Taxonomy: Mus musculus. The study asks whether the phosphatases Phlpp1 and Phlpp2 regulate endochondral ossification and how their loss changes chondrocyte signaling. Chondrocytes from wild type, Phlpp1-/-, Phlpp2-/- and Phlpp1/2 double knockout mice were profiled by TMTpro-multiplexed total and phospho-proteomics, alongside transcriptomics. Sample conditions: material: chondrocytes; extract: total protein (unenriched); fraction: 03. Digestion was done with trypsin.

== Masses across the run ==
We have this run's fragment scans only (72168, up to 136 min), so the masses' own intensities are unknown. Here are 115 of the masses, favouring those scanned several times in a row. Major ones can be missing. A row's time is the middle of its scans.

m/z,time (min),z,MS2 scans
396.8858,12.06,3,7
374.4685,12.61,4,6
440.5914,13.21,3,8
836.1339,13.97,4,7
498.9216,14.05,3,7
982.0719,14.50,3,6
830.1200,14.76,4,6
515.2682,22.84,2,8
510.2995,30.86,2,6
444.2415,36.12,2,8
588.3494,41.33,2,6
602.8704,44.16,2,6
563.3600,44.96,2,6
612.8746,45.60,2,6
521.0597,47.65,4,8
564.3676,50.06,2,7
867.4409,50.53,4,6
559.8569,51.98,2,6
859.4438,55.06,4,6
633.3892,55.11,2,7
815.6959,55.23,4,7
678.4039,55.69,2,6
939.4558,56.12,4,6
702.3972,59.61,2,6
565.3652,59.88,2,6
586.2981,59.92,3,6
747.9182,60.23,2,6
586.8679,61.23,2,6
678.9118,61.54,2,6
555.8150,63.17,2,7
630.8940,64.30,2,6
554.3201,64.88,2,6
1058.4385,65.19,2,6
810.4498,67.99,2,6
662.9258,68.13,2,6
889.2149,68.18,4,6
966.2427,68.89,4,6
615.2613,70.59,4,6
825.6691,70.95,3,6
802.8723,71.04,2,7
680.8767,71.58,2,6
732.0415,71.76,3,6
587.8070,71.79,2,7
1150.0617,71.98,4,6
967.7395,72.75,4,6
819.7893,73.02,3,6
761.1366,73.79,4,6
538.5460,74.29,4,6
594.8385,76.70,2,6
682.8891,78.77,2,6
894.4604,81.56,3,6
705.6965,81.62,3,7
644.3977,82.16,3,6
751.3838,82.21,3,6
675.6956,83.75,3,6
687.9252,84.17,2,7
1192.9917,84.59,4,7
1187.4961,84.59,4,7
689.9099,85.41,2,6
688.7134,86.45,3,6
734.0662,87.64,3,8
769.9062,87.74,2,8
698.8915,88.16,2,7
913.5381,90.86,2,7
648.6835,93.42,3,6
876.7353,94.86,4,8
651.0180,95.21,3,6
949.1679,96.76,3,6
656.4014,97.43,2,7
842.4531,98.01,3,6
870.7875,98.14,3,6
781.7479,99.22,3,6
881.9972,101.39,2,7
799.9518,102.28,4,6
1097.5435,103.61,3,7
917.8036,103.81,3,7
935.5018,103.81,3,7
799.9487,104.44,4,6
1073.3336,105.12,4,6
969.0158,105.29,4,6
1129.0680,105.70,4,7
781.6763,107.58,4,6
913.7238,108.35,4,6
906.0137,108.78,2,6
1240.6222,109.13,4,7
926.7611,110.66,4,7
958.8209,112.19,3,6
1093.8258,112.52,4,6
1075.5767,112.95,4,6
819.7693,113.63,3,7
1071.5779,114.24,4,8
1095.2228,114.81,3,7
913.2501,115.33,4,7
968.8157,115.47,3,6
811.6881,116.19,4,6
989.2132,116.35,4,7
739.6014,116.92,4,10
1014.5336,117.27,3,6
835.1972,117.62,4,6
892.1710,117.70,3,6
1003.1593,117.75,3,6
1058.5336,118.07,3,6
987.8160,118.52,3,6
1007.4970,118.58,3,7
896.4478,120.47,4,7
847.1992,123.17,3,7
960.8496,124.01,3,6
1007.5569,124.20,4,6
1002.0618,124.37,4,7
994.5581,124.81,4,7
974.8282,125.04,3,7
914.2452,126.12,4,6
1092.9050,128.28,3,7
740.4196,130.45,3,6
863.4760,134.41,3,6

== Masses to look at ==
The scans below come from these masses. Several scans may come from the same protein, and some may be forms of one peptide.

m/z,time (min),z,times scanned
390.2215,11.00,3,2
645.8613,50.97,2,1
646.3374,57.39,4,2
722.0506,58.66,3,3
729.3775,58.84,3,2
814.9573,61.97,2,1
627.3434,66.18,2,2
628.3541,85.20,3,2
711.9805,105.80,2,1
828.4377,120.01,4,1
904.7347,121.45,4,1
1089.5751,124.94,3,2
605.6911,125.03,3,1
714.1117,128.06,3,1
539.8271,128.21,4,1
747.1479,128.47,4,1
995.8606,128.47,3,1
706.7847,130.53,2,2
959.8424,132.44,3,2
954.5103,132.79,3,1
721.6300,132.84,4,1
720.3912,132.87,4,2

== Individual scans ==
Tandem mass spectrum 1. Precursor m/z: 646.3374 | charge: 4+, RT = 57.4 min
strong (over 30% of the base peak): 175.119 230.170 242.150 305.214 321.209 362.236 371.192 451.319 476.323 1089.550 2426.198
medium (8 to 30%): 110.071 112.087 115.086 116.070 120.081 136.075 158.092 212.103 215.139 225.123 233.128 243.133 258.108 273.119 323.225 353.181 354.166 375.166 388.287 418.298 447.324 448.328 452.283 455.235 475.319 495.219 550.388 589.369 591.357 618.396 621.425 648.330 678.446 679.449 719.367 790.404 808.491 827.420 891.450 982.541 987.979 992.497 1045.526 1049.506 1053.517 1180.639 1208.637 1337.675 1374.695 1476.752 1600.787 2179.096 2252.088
Peak identities: y1 +R = 175.12, y6 = 648.33, y7 +A = 719.37, y8 +A = 790.40, y9 +T = 891.45, y10 +T = 992.50, y11 +P = 1089.55, y13 +ER = 1374.70, y15 +PE = 1600.79, y18++ +PYN = 987.98, b1 +(tmtpro)-F = 452.28, b5 = 982.54, b7 +PE = 1208.64, b8 +E = 1337.68, y1-NH3 = 158.09, y2-NH3 = 273.12, b2-NH3 = 591.36, b9-NH3 = 1476.75, a7 = 1180.64, internal PTTA = 371.19, internal PYN = 375.17, immonium R-NH3 = 112.09, immonium F = 120.08, immonium Y = 136.08, intact tag = 305.21
Peptide matches:
  (tmtpro)-FRPYNPEERPTTAAGTSLDR, 0.99

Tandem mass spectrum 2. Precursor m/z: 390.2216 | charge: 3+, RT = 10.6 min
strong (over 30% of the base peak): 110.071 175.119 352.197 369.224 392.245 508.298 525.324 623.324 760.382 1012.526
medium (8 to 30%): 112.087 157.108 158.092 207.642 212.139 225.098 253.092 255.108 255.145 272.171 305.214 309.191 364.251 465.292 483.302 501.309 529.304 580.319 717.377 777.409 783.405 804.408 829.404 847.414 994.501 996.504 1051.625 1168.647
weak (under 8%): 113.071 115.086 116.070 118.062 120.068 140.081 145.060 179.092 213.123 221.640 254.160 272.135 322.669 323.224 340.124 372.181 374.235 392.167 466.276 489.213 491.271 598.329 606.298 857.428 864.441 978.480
Peak identities: y1 +R = 175.12, y2 +P = 272.17, y3 +P = 369.22, y4 +R = 525.32, y6 +HD = 777.41, b1 +(tmtpro)-S = 392.25, b2 +H = 529.30, b3++ +D = 322.67, y1-H2O = 157.11, y1-NH3 = 158.09, y2-H2O = 254.16, y2-NH3 = 255.15, y3-NH3 = 352.20, y4-NH3 = 508.30, y5-NH3 = 623.32, y6-NH3 = 760.38, b4-NH3 = 783.41, a1 = 364.25, a2 = 501.31, p = 1168.65, internal HD-CO = 225.10, internal HD = 253.09, internal DR = 272.14, immonium H = 110.07, immonium R-NH3 = 112.09, intact tag = 305.21
Peptide matches:
  (tmtpro)-SHDRPPR, 0.99

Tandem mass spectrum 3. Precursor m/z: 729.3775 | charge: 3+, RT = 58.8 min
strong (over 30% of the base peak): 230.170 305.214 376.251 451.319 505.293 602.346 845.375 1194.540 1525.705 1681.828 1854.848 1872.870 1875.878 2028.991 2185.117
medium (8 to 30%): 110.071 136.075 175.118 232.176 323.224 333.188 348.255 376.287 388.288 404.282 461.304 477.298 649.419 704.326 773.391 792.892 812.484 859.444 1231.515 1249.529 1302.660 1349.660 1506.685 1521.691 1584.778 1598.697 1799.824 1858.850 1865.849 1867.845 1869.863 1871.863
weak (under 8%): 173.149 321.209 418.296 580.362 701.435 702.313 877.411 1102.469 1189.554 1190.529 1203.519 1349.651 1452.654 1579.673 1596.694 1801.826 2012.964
Peak identities: y1 +K(tmtpro) = 451.32, y4 +QEE(na) = 859.44, y8 = 1189.55, y12++ = 792.89, y13 +P = 1681.83, b1 +(tmtpro)-A = 376.25, b2 +E = 505.29, b3 +P = 602.35, b5 +PL = 812.48, b13 = 1584.78, a1 = 348.26, a2 = 477.30, intact tag = 305.21
Peptide matches:
  (tmtpro)-AEPPLNASAGDQEEK(tmtpro), carrying a sodium ion in place of a proton (+21.982 Da) at an undetermined site, 0.90

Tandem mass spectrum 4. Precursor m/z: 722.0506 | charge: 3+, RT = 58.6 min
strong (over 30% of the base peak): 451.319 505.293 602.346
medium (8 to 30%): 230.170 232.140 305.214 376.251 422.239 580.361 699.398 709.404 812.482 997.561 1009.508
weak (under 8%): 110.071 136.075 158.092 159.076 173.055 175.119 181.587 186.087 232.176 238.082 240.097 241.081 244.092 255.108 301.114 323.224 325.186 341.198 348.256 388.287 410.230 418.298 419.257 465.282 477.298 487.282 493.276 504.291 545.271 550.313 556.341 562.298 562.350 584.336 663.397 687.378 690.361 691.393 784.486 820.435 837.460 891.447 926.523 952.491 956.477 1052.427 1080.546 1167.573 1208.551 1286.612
Against scan 3, the neutral mass is about 21.98 Da lighter. Shared peaks include that scan's b1, b2, b3, b5 and y1. Moved by the same mass: scan 3's y4 to 837.46, y8 to 1167.57.
Peak identities: y1 +K(tmtpro) = 451.32, y2 +E = 580.36, y3 +E = 709.40, y4 +Q = 837.46, y5 +D = 952.49, y6 +G = 1009.51, y7 +A = 1080.55, y8 +S = 1167.57, b1 +(tmtpro)-A = 376.25, b2 +E = 505.29, b3 +P = 602.35, b4 +P = 699.40, b5 +L = 812.48, b6 +N = 926.52, b7 +A = 997.56, y2-H2O = 562.35, y3-H2O = 691.39, y4-NH3 = 820.44, y4-H2O++ = 410.23, b2-H2O = 487.28, b3-H2O = 584.34, a1 = 348.26, a2 = 477.30, a5 = 784.49, internal NA-CO = 158.09, internal AS = 159.08, internal GD = 173.06, internal NA = 186.09, internal DQ = 244.09, internal GDQ = 301.11, internal PLN = 325.19, internal PPLN = 422.24, internal PPLNA = 493.28, intact tag = 305.21
Peptide matches:
  (tmtpro)-AEPPLNASAGDQEEK(tmtpro), 0.99

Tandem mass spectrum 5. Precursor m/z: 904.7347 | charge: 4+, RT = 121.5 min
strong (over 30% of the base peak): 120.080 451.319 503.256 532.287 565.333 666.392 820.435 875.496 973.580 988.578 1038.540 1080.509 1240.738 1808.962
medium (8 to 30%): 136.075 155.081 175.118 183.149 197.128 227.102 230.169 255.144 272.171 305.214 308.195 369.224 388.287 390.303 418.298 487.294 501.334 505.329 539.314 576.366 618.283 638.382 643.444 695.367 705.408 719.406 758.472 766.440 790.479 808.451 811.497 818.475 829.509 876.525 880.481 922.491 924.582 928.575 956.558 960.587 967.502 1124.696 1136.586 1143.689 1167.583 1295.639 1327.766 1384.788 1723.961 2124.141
Peak identities: y1 +R = 175.12, y4 +QAE = 503.26, y5 +N(deam) = 618.28, y9 = 1080.51, b2 +(tmtpro)-SL = 505.33, b3 +A = 576.37, b4 +E = 705.41, b5 +D = 820.44, b6 +F = 967.50, b7 +A = 1038.54, b8 +E = 1167.58, b9 +Q = 1295.64, b14 = 2124.14, internal PIK(tmtpro) = 643.44, internal PIK(tmtpro)D = 758.47, internal PIK(tmtpro)DA = 829.51, internal PIK(tmtpro)DAV = 928.58, immonium F = 120.08, intact tag = 305.21
Peptide matches:
  (tmtpro)-SLAEDFAEQPIK(tmtpro)DAVITVPAFFN(deam)QAER, 0.98

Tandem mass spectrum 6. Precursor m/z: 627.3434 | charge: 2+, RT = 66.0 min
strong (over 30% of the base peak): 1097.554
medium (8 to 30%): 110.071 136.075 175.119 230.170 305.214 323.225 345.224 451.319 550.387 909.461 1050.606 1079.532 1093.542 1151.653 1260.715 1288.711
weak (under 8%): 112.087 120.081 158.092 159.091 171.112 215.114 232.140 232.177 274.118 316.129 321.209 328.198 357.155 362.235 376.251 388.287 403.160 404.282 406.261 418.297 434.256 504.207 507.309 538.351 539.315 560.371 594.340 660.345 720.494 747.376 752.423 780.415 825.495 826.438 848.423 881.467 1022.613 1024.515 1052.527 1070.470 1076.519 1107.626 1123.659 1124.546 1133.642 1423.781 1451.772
Peak identities: y1 +R = 175.12, y2 +G = 232.14, y3 +L = 345.22, y5 +WE = 660.35, y6 +S = 747.38, y7 +T = 848.42, b1 +(tmtpro)-T = 406.26, b2 +T = 507.31, b3 +S = 594.34, b4 +W = 780.42, b5 +E = 909.46, y1-NH3 = 158.09, y2-NH3 = 215.11, y3-NH3 = 328.20, a4 = 752.42, a5 = 881.47, immonium R-NH3 = 112.09, immonium W = 159.09, intact tag = 305.21
Peptide matches:
  (tmtpro)-TTSWELGR, 0.99

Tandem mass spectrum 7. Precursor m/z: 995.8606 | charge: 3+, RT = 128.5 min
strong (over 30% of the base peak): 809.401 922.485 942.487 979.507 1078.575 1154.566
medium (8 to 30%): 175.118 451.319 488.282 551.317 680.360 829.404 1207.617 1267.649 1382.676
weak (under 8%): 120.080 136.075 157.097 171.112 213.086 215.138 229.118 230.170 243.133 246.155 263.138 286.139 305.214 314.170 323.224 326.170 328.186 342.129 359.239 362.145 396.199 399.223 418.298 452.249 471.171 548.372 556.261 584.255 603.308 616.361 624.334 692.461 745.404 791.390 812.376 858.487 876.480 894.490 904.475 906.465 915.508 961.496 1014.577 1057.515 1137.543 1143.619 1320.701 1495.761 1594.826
Peak identities: y1 +R = 175.12, y2 +A = 246.16, y3 +L = 359.24, y4 +E = 488.28, y5 +D = 603.31, y7 +PE = 829.40, y8 +L = 942.49, y9 +D = 1057.52, y10 +P = 1154.57, y11 +L = 1267.65, y12 +D = 1382.68, y13 +L = 1495.76, y14 +V = 1594.83, b1 +(tmtpro)-M(ox) = 452.25, b2 +V = 551.32, b3 +E = 680.36, b4 +E = 809.40, b5 +I = 922.49, b6 +G = 979.51, b7 +V = 1078.58, b8 +E = 1207.62, b9 +L = 1320.70, y7-NH3 = 812.38, y10-NH3 = 1137.54, b3-CH4SO = 616.36, b4-CH4SO = 745.40, b4-H2O = 791.39, b5-CH4SO = 858.49, b5-H2O = 904.48, b6-CH4SO = 915.51, b6-H2O = 961.50, b7-CH4SO = 1014.58, b8-CH4SO = 1143.62, a5 = 894.49, internal GV = 157.10, internal IG = 171.11, internal PD = 213.09, internal EI-CO = 215.14, internal VE = 229.12, internal EI = 243.13, internal GVE = 286.14, internal ELA = 314.17, internal DLP = 326.17, internal VLD = 328.19, internal PED = 342.13, internal EIGV = 399.22, internal PEDE = 471.17, internal PEDEL = 584.26, intact tag = 305.21
Peptide matches:
  (tmtpro)-M(ox)VEEIGVELAVLDLPDLPEDELAR, 0.99

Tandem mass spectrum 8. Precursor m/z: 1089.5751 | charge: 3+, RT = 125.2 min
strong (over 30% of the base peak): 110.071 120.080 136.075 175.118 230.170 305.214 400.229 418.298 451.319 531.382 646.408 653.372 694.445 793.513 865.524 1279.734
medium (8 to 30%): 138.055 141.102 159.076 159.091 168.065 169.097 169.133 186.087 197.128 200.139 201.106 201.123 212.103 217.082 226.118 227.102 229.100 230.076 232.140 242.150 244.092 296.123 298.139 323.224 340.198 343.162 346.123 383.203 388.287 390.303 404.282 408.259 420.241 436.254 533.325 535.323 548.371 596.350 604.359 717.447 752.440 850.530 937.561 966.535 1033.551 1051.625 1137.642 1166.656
Peak identities: y1 +R = 175.12, y2 +G = 232.14, y4 +PA = 400.23, y6 +PV = 596.35, y7 +G = 653.37, y8 +V = 752.44, y9 +L = 865.52, y11 +SV = 1051.63, y12 +D = 1166.66, y13 +L = 1279.73, b1 +(tmtpro)-I = 418.30, b2 +I = 531.38, b3 +Y = 694.45, b4 +V = 793.51, b5 +G = 850.53, b6 +S = 937.56, b8 +AE = 1137.64, y4-NH3 = 383.20, a1 = 390.30, internal PA-CO = 141.10, internal SA = 159.08, internal PA = 169.10, internal PV-CO = 169.13, internal PV = 197.13, internal ES = 217.08, internal PAG = 226.12, internal DQ = 244.09, internal DQV = 343.16, internal ESE = 346.12, immonium Y = 136.08, intact tag = 305.21
Peptide matches:
  (tmtpro)-IIYVGSAESEEYDQVLDSVLVGPVPAGR, 0.99

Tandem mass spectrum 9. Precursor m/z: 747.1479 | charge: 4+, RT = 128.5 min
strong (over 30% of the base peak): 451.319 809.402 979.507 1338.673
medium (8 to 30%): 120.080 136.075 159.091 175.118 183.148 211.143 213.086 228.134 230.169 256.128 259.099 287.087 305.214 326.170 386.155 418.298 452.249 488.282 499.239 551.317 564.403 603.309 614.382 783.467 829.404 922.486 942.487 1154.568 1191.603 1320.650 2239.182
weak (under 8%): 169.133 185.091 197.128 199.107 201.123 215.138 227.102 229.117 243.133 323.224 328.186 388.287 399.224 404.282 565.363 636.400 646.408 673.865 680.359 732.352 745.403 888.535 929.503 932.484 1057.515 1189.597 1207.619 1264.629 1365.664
The same neutral mass as scan 7, at another charge and at about the same time. Recurring here: scan 7's b8, y1, y4, y5, y7, y8, y9 and y10.
Peak identities: y1 +R = 175.12, y4 +ELA = 488.28, y5 +D = 603.31, y6 +E = 732.35, y7 +P = 829.40, y8 +L = 942.49, y9 +D = 1057.52, y10 +P = 1154.57, b1 +(tmtpro)-M(ox) = 452.25, b2 +V = 551.32, b3 +E = 680.36, b4 +E = 809.40, b5 +I = 922.49, b6 +G = 979.51, b8 +VE = 1207.62, b4-CH4SO = 745.40, b8-H2O = 1189.60, internal DLP = 326.17, internal VLD = 328.19, internal EIGV = 399.22, intact tag = 305.21
Peptide matches:
  (tmtpro)-M(ox)VEEIGVELAVLDLPDLPEDELAR, 0.99

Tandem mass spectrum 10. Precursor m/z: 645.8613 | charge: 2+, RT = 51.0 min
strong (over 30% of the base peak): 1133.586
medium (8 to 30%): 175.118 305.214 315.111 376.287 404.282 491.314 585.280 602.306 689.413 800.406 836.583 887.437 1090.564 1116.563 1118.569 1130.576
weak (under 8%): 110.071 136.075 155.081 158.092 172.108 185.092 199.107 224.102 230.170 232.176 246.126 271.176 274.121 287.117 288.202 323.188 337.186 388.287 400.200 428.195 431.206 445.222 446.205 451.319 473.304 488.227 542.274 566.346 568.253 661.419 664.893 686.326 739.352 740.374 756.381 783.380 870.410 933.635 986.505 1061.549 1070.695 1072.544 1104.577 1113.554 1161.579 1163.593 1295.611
Peak identities: y1 +R = 175.12, y2 +I = 288.20, y5 +PGC(cam) = 602.31, y7 +PT = 800.41, y8 +S = 887.44, b1 +(tmtpro)-V = 404.28, b2 +S = 491.31, b4 +PT = 689.41, y1-NH3 = 158.09, y2-NH3 = 271.18, y3-NH3 = 431.21, y4-NH3 = 488.23, y5-NH3 = 585.28, y6-NH3 = 686.33, y7-NH3 = 783.38, y8-NH3 = 870.41, b2-H2O = 473.30, a1 = 376.29, a4 = 661.42, internal PGC(cam) = 315.11, internal PGC(cam)I = 428.20, intact tag = 305.21
Peptide matches:
  (tmtpro)-VSPTPGC(cam)IR, 0.99

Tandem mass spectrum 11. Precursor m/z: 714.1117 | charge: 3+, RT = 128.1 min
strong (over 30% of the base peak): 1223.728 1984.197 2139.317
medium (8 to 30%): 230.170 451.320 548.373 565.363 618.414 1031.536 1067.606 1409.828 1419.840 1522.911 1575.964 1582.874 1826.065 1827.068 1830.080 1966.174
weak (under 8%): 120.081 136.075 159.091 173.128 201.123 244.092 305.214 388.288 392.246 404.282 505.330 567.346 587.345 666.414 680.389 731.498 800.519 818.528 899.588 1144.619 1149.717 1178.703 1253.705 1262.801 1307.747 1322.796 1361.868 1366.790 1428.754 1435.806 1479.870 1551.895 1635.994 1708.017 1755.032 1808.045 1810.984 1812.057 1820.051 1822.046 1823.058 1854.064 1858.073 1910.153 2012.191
Peak identities: none made
Peptide matches: none found

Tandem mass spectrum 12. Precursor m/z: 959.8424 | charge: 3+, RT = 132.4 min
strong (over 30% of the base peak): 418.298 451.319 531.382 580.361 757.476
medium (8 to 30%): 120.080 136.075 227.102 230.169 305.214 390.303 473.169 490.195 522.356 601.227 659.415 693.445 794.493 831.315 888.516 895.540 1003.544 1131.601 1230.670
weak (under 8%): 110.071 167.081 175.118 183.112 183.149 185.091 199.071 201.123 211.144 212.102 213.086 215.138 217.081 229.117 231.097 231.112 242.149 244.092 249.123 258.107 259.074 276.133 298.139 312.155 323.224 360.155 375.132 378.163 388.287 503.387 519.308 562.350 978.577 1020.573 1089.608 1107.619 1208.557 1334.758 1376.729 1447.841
Peak identities: y1 +K(tmtpro) = 451.32, y2 +E = 580.36, y3 +L = 693.45, y4 +T = 794.49, y5 +T = 895.54, b1 +(tmtpro)-L = 418.30, b2 +I = 531.38, b4 +PE = 757.48, b5 +M = 888.52, b6 +D = 1003.54, b7 +Q = 1131.60, b8 +V = 1230.67, y2-H2O = 562.35, y6-CH4SO = 978.58, y7-CH4SO = 1107.62, a1 = 390.30, a2 = 503.39, internal IP-CO = 183.15, internal EV-CO = 201.12, internal IP = 211.14, internal TE-H2O = 213.09, internal TL = 215.14, internal PE = 227.10, internal EV = 229.12, internal TE = 231.10, internal FT-H2O = 231.11, internal DQ = 244.09, internal FT = 249.12, internal FTE-H2O = 360.16, internal MDQ = 375.13, internal FTE = 378.16, internal PEMD = 473.17, internal PEMDQ = 601.23, immonium F = 120.08, intact tag = 305.21
Peptide matches:
  (tmtpro)-LIPEMDQVFTEVEM(ox)TTLEK(tmtpro), 0.99

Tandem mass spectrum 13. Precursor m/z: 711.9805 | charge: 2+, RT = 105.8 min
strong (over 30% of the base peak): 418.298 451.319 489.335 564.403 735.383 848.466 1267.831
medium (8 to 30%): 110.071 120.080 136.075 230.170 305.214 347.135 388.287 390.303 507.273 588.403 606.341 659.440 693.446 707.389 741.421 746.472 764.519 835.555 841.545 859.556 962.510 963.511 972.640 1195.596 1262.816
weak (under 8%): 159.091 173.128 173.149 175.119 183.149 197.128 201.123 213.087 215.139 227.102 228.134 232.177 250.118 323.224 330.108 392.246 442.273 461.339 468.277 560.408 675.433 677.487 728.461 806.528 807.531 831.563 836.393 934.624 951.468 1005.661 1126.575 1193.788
Peak identities: y1 +K(tmtpro) = 451.32, y2 +L = 564.40, y3 +L = 677.49, y4 +S = 764.52, y5 +A = 835.56, y6 +V = 934.62, y7 +A = 1005.66, b1 +(tmtpro)-L = 418.30, b2 +A = 489.34, b3 +V = 588.40, b4 +A = 659.44, b5 +S = 746.47, b6 +L = 859.56, b7 +L = 972.64, b5-H2O = 728.46, b6-H2O = 841.55, a1 = 390.30, a2 = 461.34, a3 = 560.41, a6 = 831.56, internal SL-CO = 173.13, internal SL = 201.12, intact tag = 305.21
Peptide matches:
  (tmtpro)-LAVASLLK(tmtpro), 0.99
Further peaks fit a co-eluting peptide: (tmtpro)-SDVEINYSLIEIK(tmtpro) (3+), giving b2 = 507.27, b3 = 606.34, y3 = 693.45, b4 = 735.38, y4 = 806.53, b5 = 848.47, b6 = 962.51

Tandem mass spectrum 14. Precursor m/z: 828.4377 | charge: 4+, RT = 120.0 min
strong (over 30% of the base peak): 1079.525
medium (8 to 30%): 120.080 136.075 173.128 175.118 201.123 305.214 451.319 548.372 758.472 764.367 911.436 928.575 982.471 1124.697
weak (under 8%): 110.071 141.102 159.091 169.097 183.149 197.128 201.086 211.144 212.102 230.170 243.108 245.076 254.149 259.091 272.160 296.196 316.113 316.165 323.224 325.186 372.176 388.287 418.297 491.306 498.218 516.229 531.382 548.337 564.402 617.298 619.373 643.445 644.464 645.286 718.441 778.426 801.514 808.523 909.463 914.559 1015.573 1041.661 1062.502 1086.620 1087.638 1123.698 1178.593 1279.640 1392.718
Peak identities: y1 +R = 175.12, y5 = 617.30, y6 +F = 764.37, y7 +F = 911.44, y8 +A = 982.47, y9 +P = 1079.53, y10 +V = 1178.59, y11 +T = 1279.64, y12 +I = 1392.72, b2 +SL = 201.12, b3 +A = 272.16, b5 +ED = 516.23, y9-NH3 = 1062.50, b3-H2O = 254.15, b5-H2O = 498.22, b6-H2O = 645.29, a2 = 173.13, internal PA-CO = 141.10, internal PA = 169.10, internal PI-CO = 183.15, internal VP = 197.13, internal AE = 201.09, internal PI = 211.14, internal NQ = 243.11, internal ED = 245.08, internal AED = 316.11, internal PAF = 316.17, internal K(tmtpro)D = 548.34, internal K(tmtpro)DA = 619.37, internal PIK(tmtpro) = 643.45, internal K(tmtpro)DAV = 718.44, internal PIK(tmtpro)D = 758.47, internal PIK(tmtpro)DAV = 928.58, immonium F = 120.08, intact tag = 305.21
Peptide matches:
  SLAEDFAEQPIK(tmtpro)DAVITVPAFFNQAER, 0.90

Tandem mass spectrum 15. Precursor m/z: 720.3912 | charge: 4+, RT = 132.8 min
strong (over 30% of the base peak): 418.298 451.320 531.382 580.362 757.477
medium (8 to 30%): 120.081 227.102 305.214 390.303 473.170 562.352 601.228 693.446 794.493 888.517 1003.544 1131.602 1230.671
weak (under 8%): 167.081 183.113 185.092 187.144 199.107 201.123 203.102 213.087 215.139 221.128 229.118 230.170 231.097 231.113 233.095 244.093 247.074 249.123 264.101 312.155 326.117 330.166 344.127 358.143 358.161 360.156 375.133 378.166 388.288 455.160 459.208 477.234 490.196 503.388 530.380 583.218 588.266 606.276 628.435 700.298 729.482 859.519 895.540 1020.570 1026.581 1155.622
Peak identities: y1 +K(tmtpro) = 451.32, y2 +E = 580.36, y3 +L = 693.45, y4 +T = 794.49, y5 +T = 895.54, b1 +(tmtpro)-L = 418.30, b2 +I = 531.38, b3 +P = 628.44, b4 +E = 757.48, b5 +M = 888.52, b6 +D = 1003.54, b7 +Q = 1131.60, b8 +V = 1230.67, y2-H2O = 562.35, a1 = 390.30, a2 = 503.39, a4 = 729.48, internal TT-H2O = 185.09, internal TL-CO = 187.14, internal PE-CO = 199.11, internal EV-CO = 201.12, internal TT = 203.10, internal TE-H2O = 213.09, internal TL = 215.14, internal FT-CO = 221.13, internal PE = 227.10, internal EV = 229.12, internal TE = 231.10, internal FT-H2O = 231.11, internal DQ = 244.09, internal MD = 247.07, internal FT = 249.12, internal TEV-H2O = 312.16, internal TEV = 330.17, internal PEM = 358.14, internal EVE = 358.16, internal FTE-H2O = 360.16, internal MDQ = 375.13, internal FTE = 378.17, internal TEVE = 459.21, internal PEMD = 473.17, internal VFTE = 477.23, internal PEMDQ = 601.23, internal PEMDQV = 700.30, immonium F = 120.08, intact tag = 305.21
Peptide matches:
  (tmtpro)-LIPEMDQVFTEVEM(ox)TTLEK(tmtpro) picked at isotope +1, 0.90

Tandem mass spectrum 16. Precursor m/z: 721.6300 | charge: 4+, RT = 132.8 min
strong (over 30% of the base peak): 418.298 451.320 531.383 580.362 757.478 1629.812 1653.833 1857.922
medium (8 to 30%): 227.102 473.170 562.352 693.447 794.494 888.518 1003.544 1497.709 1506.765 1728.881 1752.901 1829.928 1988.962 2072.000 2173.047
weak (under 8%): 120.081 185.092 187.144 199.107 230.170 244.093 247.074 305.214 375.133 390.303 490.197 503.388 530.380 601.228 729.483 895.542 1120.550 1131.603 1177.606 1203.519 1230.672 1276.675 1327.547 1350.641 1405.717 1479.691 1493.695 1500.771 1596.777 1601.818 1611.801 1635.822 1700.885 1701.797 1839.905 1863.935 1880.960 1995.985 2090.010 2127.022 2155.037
Relative to scan 12, this peptide measures about 5.99 Da heavier. Recurring here: scan 12's b6, b7, b8, y1, y2, y3, y4 and y5.
Peak identities: y1 +K(tmtpro) = 451.32, y2 +E = 580.36, y3 +L = 693.45, y4 +T = 794.49, y5 +T = 895.54, y7 +E(na)M = 1177.61, y8 +V = 1276.68, y9 +E = 1405.72, y10 +T = 1506.77, y11 +F = 1653.83, y12 +V = 1752.90, y13 +Q = 1880.96, y14 +D = 1995.99, y15 +M = 2127.02, b1 +(tmtpro)-L = 418.30, b2 +I = 531.38, b4 +PE = 757.48, b5 +M = 888.52, b6 +D = 1003.54, b7 +Q = 1131.60, b8 +V = 1230.67, b13 = 1857.92, b14 +M = 1988.96, b15 +T = 2090.01, y2-H2O = 562.35, y11-H2O = 1635.82, y13-NH3 = 1863.94, b13-H2O = 1839.91, b15-H2O = 2072.00, b16-H2O = 2173.05, a1 = 390.30, a2 = 503.39, a4 = 729.48, a13 = 1829.93, internal PE-CO = 199.11, internal PE = 227.10, internal DQ = 244.09, internal MD = 247.07, internal MDQ = 375.13, internal PEMD = 473.17, internal PEMDQ = 601.23, immonium F = 120.08, intact tag = 305.21
Peptide matches:
  (tmtpro)-LIPEMDQVFTEVEMTTLEK(tmtpro) and a sodium ion in place of a proton (+21.982 Da), position not fixed by the fragments, 0.90

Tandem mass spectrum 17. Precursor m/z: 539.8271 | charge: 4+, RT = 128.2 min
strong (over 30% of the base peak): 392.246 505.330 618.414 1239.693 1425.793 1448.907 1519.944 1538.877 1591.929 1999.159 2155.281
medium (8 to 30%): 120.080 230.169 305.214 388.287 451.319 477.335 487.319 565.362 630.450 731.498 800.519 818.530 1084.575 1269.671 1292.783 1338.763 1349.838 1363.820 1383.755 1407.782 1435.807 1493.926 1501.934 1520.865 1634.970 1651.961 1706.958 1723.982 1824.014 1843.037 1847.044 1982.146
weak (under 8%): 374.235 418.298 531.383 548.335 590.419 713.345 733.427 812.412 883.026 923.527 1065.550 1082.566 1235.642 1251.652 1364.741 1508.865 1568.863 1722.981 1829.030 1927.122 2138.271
Peak identities: y1 +K(tmtpro) = 451.32, y2 +N = 565.36, y8 = 1239.69, y9 +V = 1338.76, y10 +S = 1425.79, y11 +L = 1538.88, y12 +L = 1651.96, y13++ +I = 883.03, b1 +(tmtpro)-S = 392.25, b2 +I = 505.33, b3 +L = 618.41, b4 +L = 731.50, b5 +S = 818.53, b12 = 1591.93, y2-NH3 = 548.34, y10-H2O = 1407.78, y11-H2O = 1520.87, b2-H2O = 487.32, b5-H2O = 800.52, a2 = 477.34, a3 = 590.42, intact tag = 305.21
Peptide matches:
  (tmtpro)-SILLSVPLLVVDNK(tmtpro), carrying a calcium ion in place of two protons (+37.947 Da) at an undetermined site, 0.90

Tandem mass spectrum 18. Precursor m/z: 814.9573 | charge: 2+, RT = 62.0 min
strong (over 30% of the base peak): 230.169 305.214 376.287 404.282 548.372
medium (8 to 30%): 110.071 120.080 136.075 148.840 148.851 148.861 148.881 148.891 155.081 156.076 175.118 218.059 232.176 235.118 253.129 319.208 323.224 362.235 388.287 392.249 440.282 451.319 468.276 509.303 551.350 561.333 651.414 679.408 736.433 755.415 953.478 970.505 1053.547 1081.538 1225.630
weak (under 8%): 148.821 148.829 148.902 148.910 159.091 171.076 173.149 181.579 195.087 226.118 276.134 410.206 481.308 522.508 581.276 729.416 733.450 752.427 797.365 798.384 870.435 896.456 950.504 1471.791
Peak identities: y1 +K(tmtpro) = 451.32, y2 +P = 548.37, y4 +GQ = 733.45, y6 +GC(cam) = 950.50, y8 +FQ = 1225.63, b1 +(tmtpro)-V = 404.28, b2 +F = 551.35, b3 +Q = 679.41, b4 +G = 736.43, b5 +C(cam) = 896.46, b6 +G = 953.48, b7 +Q = 1081.54, a1 = 376.29, a3 = 651.41, a7 = 1053.55, immonium F = 120.08, intact tag = 305.21
Peptide matches:
  (tmtpro)-VFQGC(cam)GQPK(tmtpro), 0.99

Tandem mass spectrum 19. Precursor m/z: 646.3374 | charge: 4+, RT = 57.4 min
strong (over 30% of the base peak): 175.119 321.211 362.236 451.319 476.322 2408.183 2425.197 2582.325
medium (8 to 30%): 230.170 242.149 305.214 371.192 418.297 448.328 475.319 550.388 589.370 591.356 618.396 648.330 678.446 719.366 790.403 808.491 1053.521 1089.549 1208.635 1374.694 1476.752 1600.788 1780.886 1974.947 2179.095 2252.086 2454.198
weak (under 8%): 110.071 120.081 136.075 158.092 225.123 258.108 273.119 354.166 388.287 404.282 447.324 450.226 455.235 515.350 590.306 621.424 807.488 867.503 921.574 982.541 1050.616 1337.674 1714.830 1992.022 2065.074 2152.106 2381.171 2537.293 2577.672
The same precursor as scan 1 and at about the same time. Shared peaks include that scan's b8, y1, y6, y7, y8, y11, y13 and y15.
Peak identities: y1 +R = 175.12, y6 = 648.33, y7 +A = 719.37, y8 +A = 790.40, y11 +PTT = 1089.55, y13 +ER = 1374.69, y15 +PE = 1600.79, y16 +N = 1714.83, y18 +PY = 1974.95, b5 = 982.54, b7 +PE = 1208.64, b8 +E = 1337.67, b15 = 1992.02, y1-NH3 = 158.09, y2-NH3 = 273.12, b2-NH3 = 591.36, b9-NH3 = 1476.75, p = 2582.33, internal PTTA = 371.19, immonium F = 120.08, immonium Y = 136.08, intact tag = 305.21
Peptide matches:
  (tmtpro)-FRPYNPEERPTTAAGTSLDR, 0.99

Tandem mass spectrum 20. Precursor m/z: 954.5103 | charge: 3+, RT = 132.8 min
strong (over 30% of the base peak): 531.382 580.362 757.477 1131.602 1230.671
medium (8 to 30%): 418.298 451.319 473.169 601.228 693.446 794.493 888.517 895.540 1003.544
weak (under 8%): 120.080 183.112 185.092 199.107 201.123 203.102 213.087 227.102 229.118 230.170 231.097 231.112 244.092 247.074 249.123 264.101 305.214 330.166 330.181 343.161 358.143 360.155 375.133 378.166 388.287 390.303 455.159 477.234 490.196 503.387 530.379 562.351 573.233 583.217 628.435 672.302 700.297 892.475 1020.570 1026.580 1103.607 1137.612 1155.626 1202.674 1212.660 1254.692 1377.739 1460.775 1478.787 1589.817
Against scan 12, this peptide measures about 16.00 Da lighter. Shared peaks include scan 12's b6, b7, b8, y1, y2, y3, y4 and y5.
Peak identities: y1 +K(tmtpro) = 451.32, y2 +E = 580.36, y3 +L = 693.45, y4 +T = 794.49, y5 +T = 895.54, y6 +M = 1026.58, y7 +E = 1155.63, y8 +V = 1254.69, b1 +(tmtpro)-L = 418.30, b2 +I = 531.38, b3 +P = 628.44, b4 +E = 757.48, b5 +M = 888.52, b6 +D = 1003.54, b7 +Q = 1131.60, b8 +V = 1230.67, b9 +F = 1377.74, b10 +T = 1478.79, y2-H2O = 562.35, y7-H2O = 1137.61, b8-H2O = 1212.66, b10-H2O = 1460.78, b11-H2O = 1589.82, a1 = 390.30, a2 = 503.39, a7 = 1103.61, a8 = 1202.67, internal TT-H2O = 185.09, internal PE-CO = 199.11, internal EV-CO = 201.12, internal TT = 203.10, internal TE-H2O = 213.09, internal PE = 227.10, internal EV = 229.12, internal TE = 231.10, internal FT-H2O = 231.11, internal DQ = 244.09, internal MD = 247.07, internal FT = 249.12, internal TEV = 330.17, internal DQV = 343.16, internal PEM = 358.14, internal FTE-H2O = 360.16, internal MDQ = 375.13, internal FTE = 378.17, internal PEMD = 473.17, internal VFTE = 477.23, internal PEMDQ = 601.23, internal PEMDQV = 700.30, immonium F = 120.08, intact tag = 305.21
Peptide matches:
  (tmtpro)-LIPEMDQVFTEVEMTTLEK(tmtpro), 0.99

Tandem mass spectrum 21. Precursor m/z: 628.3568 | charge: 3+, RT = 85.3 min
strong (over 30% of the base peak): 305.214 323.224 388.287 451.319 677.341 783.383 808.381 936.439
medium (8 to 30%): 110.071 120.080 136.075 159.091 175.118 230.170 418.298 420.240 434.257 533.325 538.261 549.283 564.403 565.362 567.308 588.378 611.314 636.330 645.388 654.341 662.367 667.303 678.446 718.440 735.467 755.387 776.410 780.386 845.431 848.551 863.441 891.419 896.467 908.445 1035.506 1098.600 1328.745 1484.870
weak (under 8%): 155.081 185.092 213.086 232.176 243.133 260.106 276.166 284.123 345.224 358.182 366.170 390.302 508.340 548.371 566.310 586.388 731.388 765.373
Peak identities: y1 +K(tmtpro) = 451.32, y2 +L = 564.40, y3 +N = 678.45, y4 +G = 735.47, y5 +I = 848.55, b1 +(tmtpro)-E = 434.26, b2 +D = 549.28, b3 +Q = 677.34, b4 +M = 808.38, b5 +Q = 936.44, b6 +V = 1035.51, y4-NH3 = 718.44, a4 = 780.39, a5 = 908.45, intact tag = 305.21
Peptide matches:
  (tmtpro)-EDQMQVIGNLK(tmtpro), 0.99

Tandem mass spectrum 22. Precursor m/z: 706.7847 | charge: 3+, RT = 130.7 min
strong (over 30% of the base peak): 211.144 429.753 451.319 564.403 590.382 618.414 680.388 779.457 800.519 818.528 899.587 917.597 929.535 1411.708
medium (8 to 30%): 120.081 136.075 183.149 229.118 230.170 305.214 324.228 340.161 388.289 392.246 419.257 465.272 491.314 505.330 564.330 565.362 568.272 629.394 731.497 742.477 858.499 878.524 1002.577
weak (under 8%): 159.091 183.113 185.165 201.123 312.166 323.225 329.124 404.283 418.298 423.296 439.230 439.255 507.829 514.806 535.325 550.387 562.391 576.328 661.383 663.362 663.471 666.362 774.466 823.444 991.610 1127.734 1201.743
Against scan 17, this peptide measures about 37.95 Da lighter. The peaks in common include that scan's b1, b2, b3, b4, b5, y1 and y2. Shifted by that mass: scan 17's y8 to 1201.74.
Peak identities: y1 +K(tmtpro) = 451.32, y2 +N = 565.36, y3 +D = 680.39, y4 +V = 779.46, y5 +V = 878.52, y6 +L = 991.61, y8 +PL = 1201.74, b1 +(tmtpro)-S = 392.25, b2 +I = 505.33, b3 +L = 618.41, b4 +L = 731.50, b5 +S = 818.53, b6 +V = 917.60, b8 +PL = 1127.73, y3-NH3 = 663.36, b5-H2O = 800.52, b6-H2O = 899.59, internal LS-H2O = 183.11, internal PL-CO = 183.15, internal LS = 201.12, internal PL = 211.14, internal PLL = 324.23, internal VPLL = 423.30, intact tag = 305.21
Peptide matches:
  (tmtpro)-SILLSVPLLVVDNK(tmtpro), 0.99

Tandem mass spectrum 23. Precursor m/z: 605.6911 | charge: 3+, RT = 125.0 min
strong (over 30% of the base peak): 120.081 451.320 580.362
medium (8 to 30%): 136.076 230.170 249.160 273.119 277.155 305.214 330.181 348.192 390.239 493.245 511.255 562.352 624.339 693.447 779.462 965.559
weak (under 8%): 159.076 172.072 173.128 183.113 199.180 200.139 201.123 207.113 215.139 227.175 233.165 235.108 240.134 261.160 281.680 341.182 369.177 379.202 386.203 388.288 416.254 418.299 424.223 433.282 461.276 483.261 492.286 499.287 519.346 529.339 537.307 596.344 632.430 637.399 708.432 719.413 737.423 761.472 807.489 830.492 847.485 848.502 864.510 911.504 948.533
Peak identities: y1 +K(tmtpro) = 451.32, y2 +E = 580.36, y3 +L = 693.45, y4 +N = 807.49, y5 +G = 864.51, y6 +T = 965.56, b2 +LS = 201.12, b3 +F = 348.19, b4 +L = 461.28, b5 +Y = 624.34, b6 +L = 737.42, y2-H2O = 562.35, y2-H2O++ = 281.68, y5-NH3 = 847.49, y6-NH3 = 948.53, b2-H2O = 183.11, b3-H2O = 330.18, b6-H2O = 719.41, a2 = 173.13, a4 = 433.28, a5 = 596.34, internal TG = 159.08, internal GN = 172.07, internal LI-CO = 199.18, internal SF-CO = 207.11, internal IT = 215.14, internal LI = 227.18, internal FL-CO = 233.17, internal SF = 235.11, internal LY-CO = 249.16, internal FL = 261.16, internal TGN = 273.12, internal LY = 277.16, internal ITGN = 386.20, internal LYL = 390.24, internal FLY = 424.22, internal SFLY = 511.26, internal FLYL = 537.31, immonium F = 120.08, immonium Y = 136.08, intact tag = 305.21
Peptide matches:
  LSFLYLITGNLEK(tmtpro), 0.99

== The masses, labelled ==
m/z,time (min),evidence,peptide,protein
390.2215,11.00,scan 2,(tmtpro)-SHDRPPR,Tjp1
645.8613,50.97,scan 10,(tmtpro)-VSPTPGC(cam)IR,Gpc6
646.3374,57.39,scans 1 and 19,(tmtpro)-FRPYNPEERPTTAAGTSLDR,Gpc6
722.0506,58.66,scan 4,(tmtpro)-AEPPLNASAGDQEEK(tmtpro),Hyou1
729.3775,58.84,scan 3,"(tmtpro)-AEPPLNASAGDQEEK(tmtpro) and a sodium ion in place of a proton (+21.982 Da), position not fixed by the fragments",Hyou1
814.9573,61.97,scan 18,(tmtpro)-VFQGC(cam)GQPK(tmtpro),Gpc6
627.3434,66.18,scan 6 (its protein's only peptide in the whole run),(tmtpro)-TTSWELGR,Aarsd1 (rests on one peptide)
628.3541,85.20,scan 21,(tmtpro)-EDQMQVIGNLK(tmtpro),Tln2
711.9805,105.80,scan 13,(tmtpro)-LAVASLLK(tmtpro),Mon2
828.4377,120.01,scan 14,SLAEDFAEQPIK(tmtpro)DAVITVPAFFNQAER,Hyou1
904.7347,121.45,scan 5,(tmtpro)-SLAEDFAEQPIK(tmtpro)DAVITVPAFFN(deam)QAER,Hyou1
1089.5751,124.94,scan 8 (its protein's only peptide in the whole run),(tmtpro)-IIYVGSAESEEYDQVLDSVLVGPVPAGR,Asf1a (rests on one peptide)
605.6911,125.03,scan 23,LSFLYLITGNLEK(tmtpro),Copa
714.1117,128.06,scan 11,not assigned,-
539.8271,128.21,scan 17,(tmtpro)-SILLSVPLLVVDNK(tmtpro) with a calcium ion in place of two protons (+37.947 Da); the site is not settled,Copa
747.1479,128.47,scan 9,(tmtpro)-M(ox)VEEIGVELAVLDLPDLPEDELAR,Hyou1
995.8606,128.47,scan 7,(tmtpro)-M(ox)VEEIGVELAVLDLPDLPEDELAR,Hyou1
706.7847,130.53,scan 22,(tmtpro)-SILLSVPLLVVDNK(tmtpro),Copa
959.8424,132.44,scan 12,(tmtpro)-LIPEMDQVFTEVEM(ox)TTLEK(tmtpro),Hyou1
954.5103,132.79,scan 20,(tmtpro)-LIPEMDQVFTEVEMTTLEK(tmtpro),Hyou1
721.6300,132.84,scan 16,"(tmtpro)-LIPEMDQVFTEVEMTTLEK(tmtpro) and a sodium ion in place of a proton (+21.982 Da), position not fixed by the fragments",Hyou1
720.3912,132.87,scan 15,(tmtpro)-LIPEMDQVFTEVEM(ox)TTLEK(tmtpro) picked at isotope +1,Hyou1

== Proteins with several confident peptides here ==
- Scans 1, 10, 18 and 19: 3 peptides of Glypican-6 (Gpc6, Q9R087). These scans cover residues 238-246, 337-345 and 364-383 of its 555 residues.
- Scans 3, 4, 5, 7, 9, 12, 14, 15, 16 and 20: 4 peptides of Hypoxia up-regulated protein 1 (Hyou1, Q9JKR6). These scans cover residues 159-185, 695-718, 841-859 and 926-940 of its 999 residues.
- Scans 17, 22 and 23: 2 peptides of Coatomer subunit alpha (Copa, Q8CIE6). These scans cover residues 703-715 and 1031-1044 of its 1224 residues.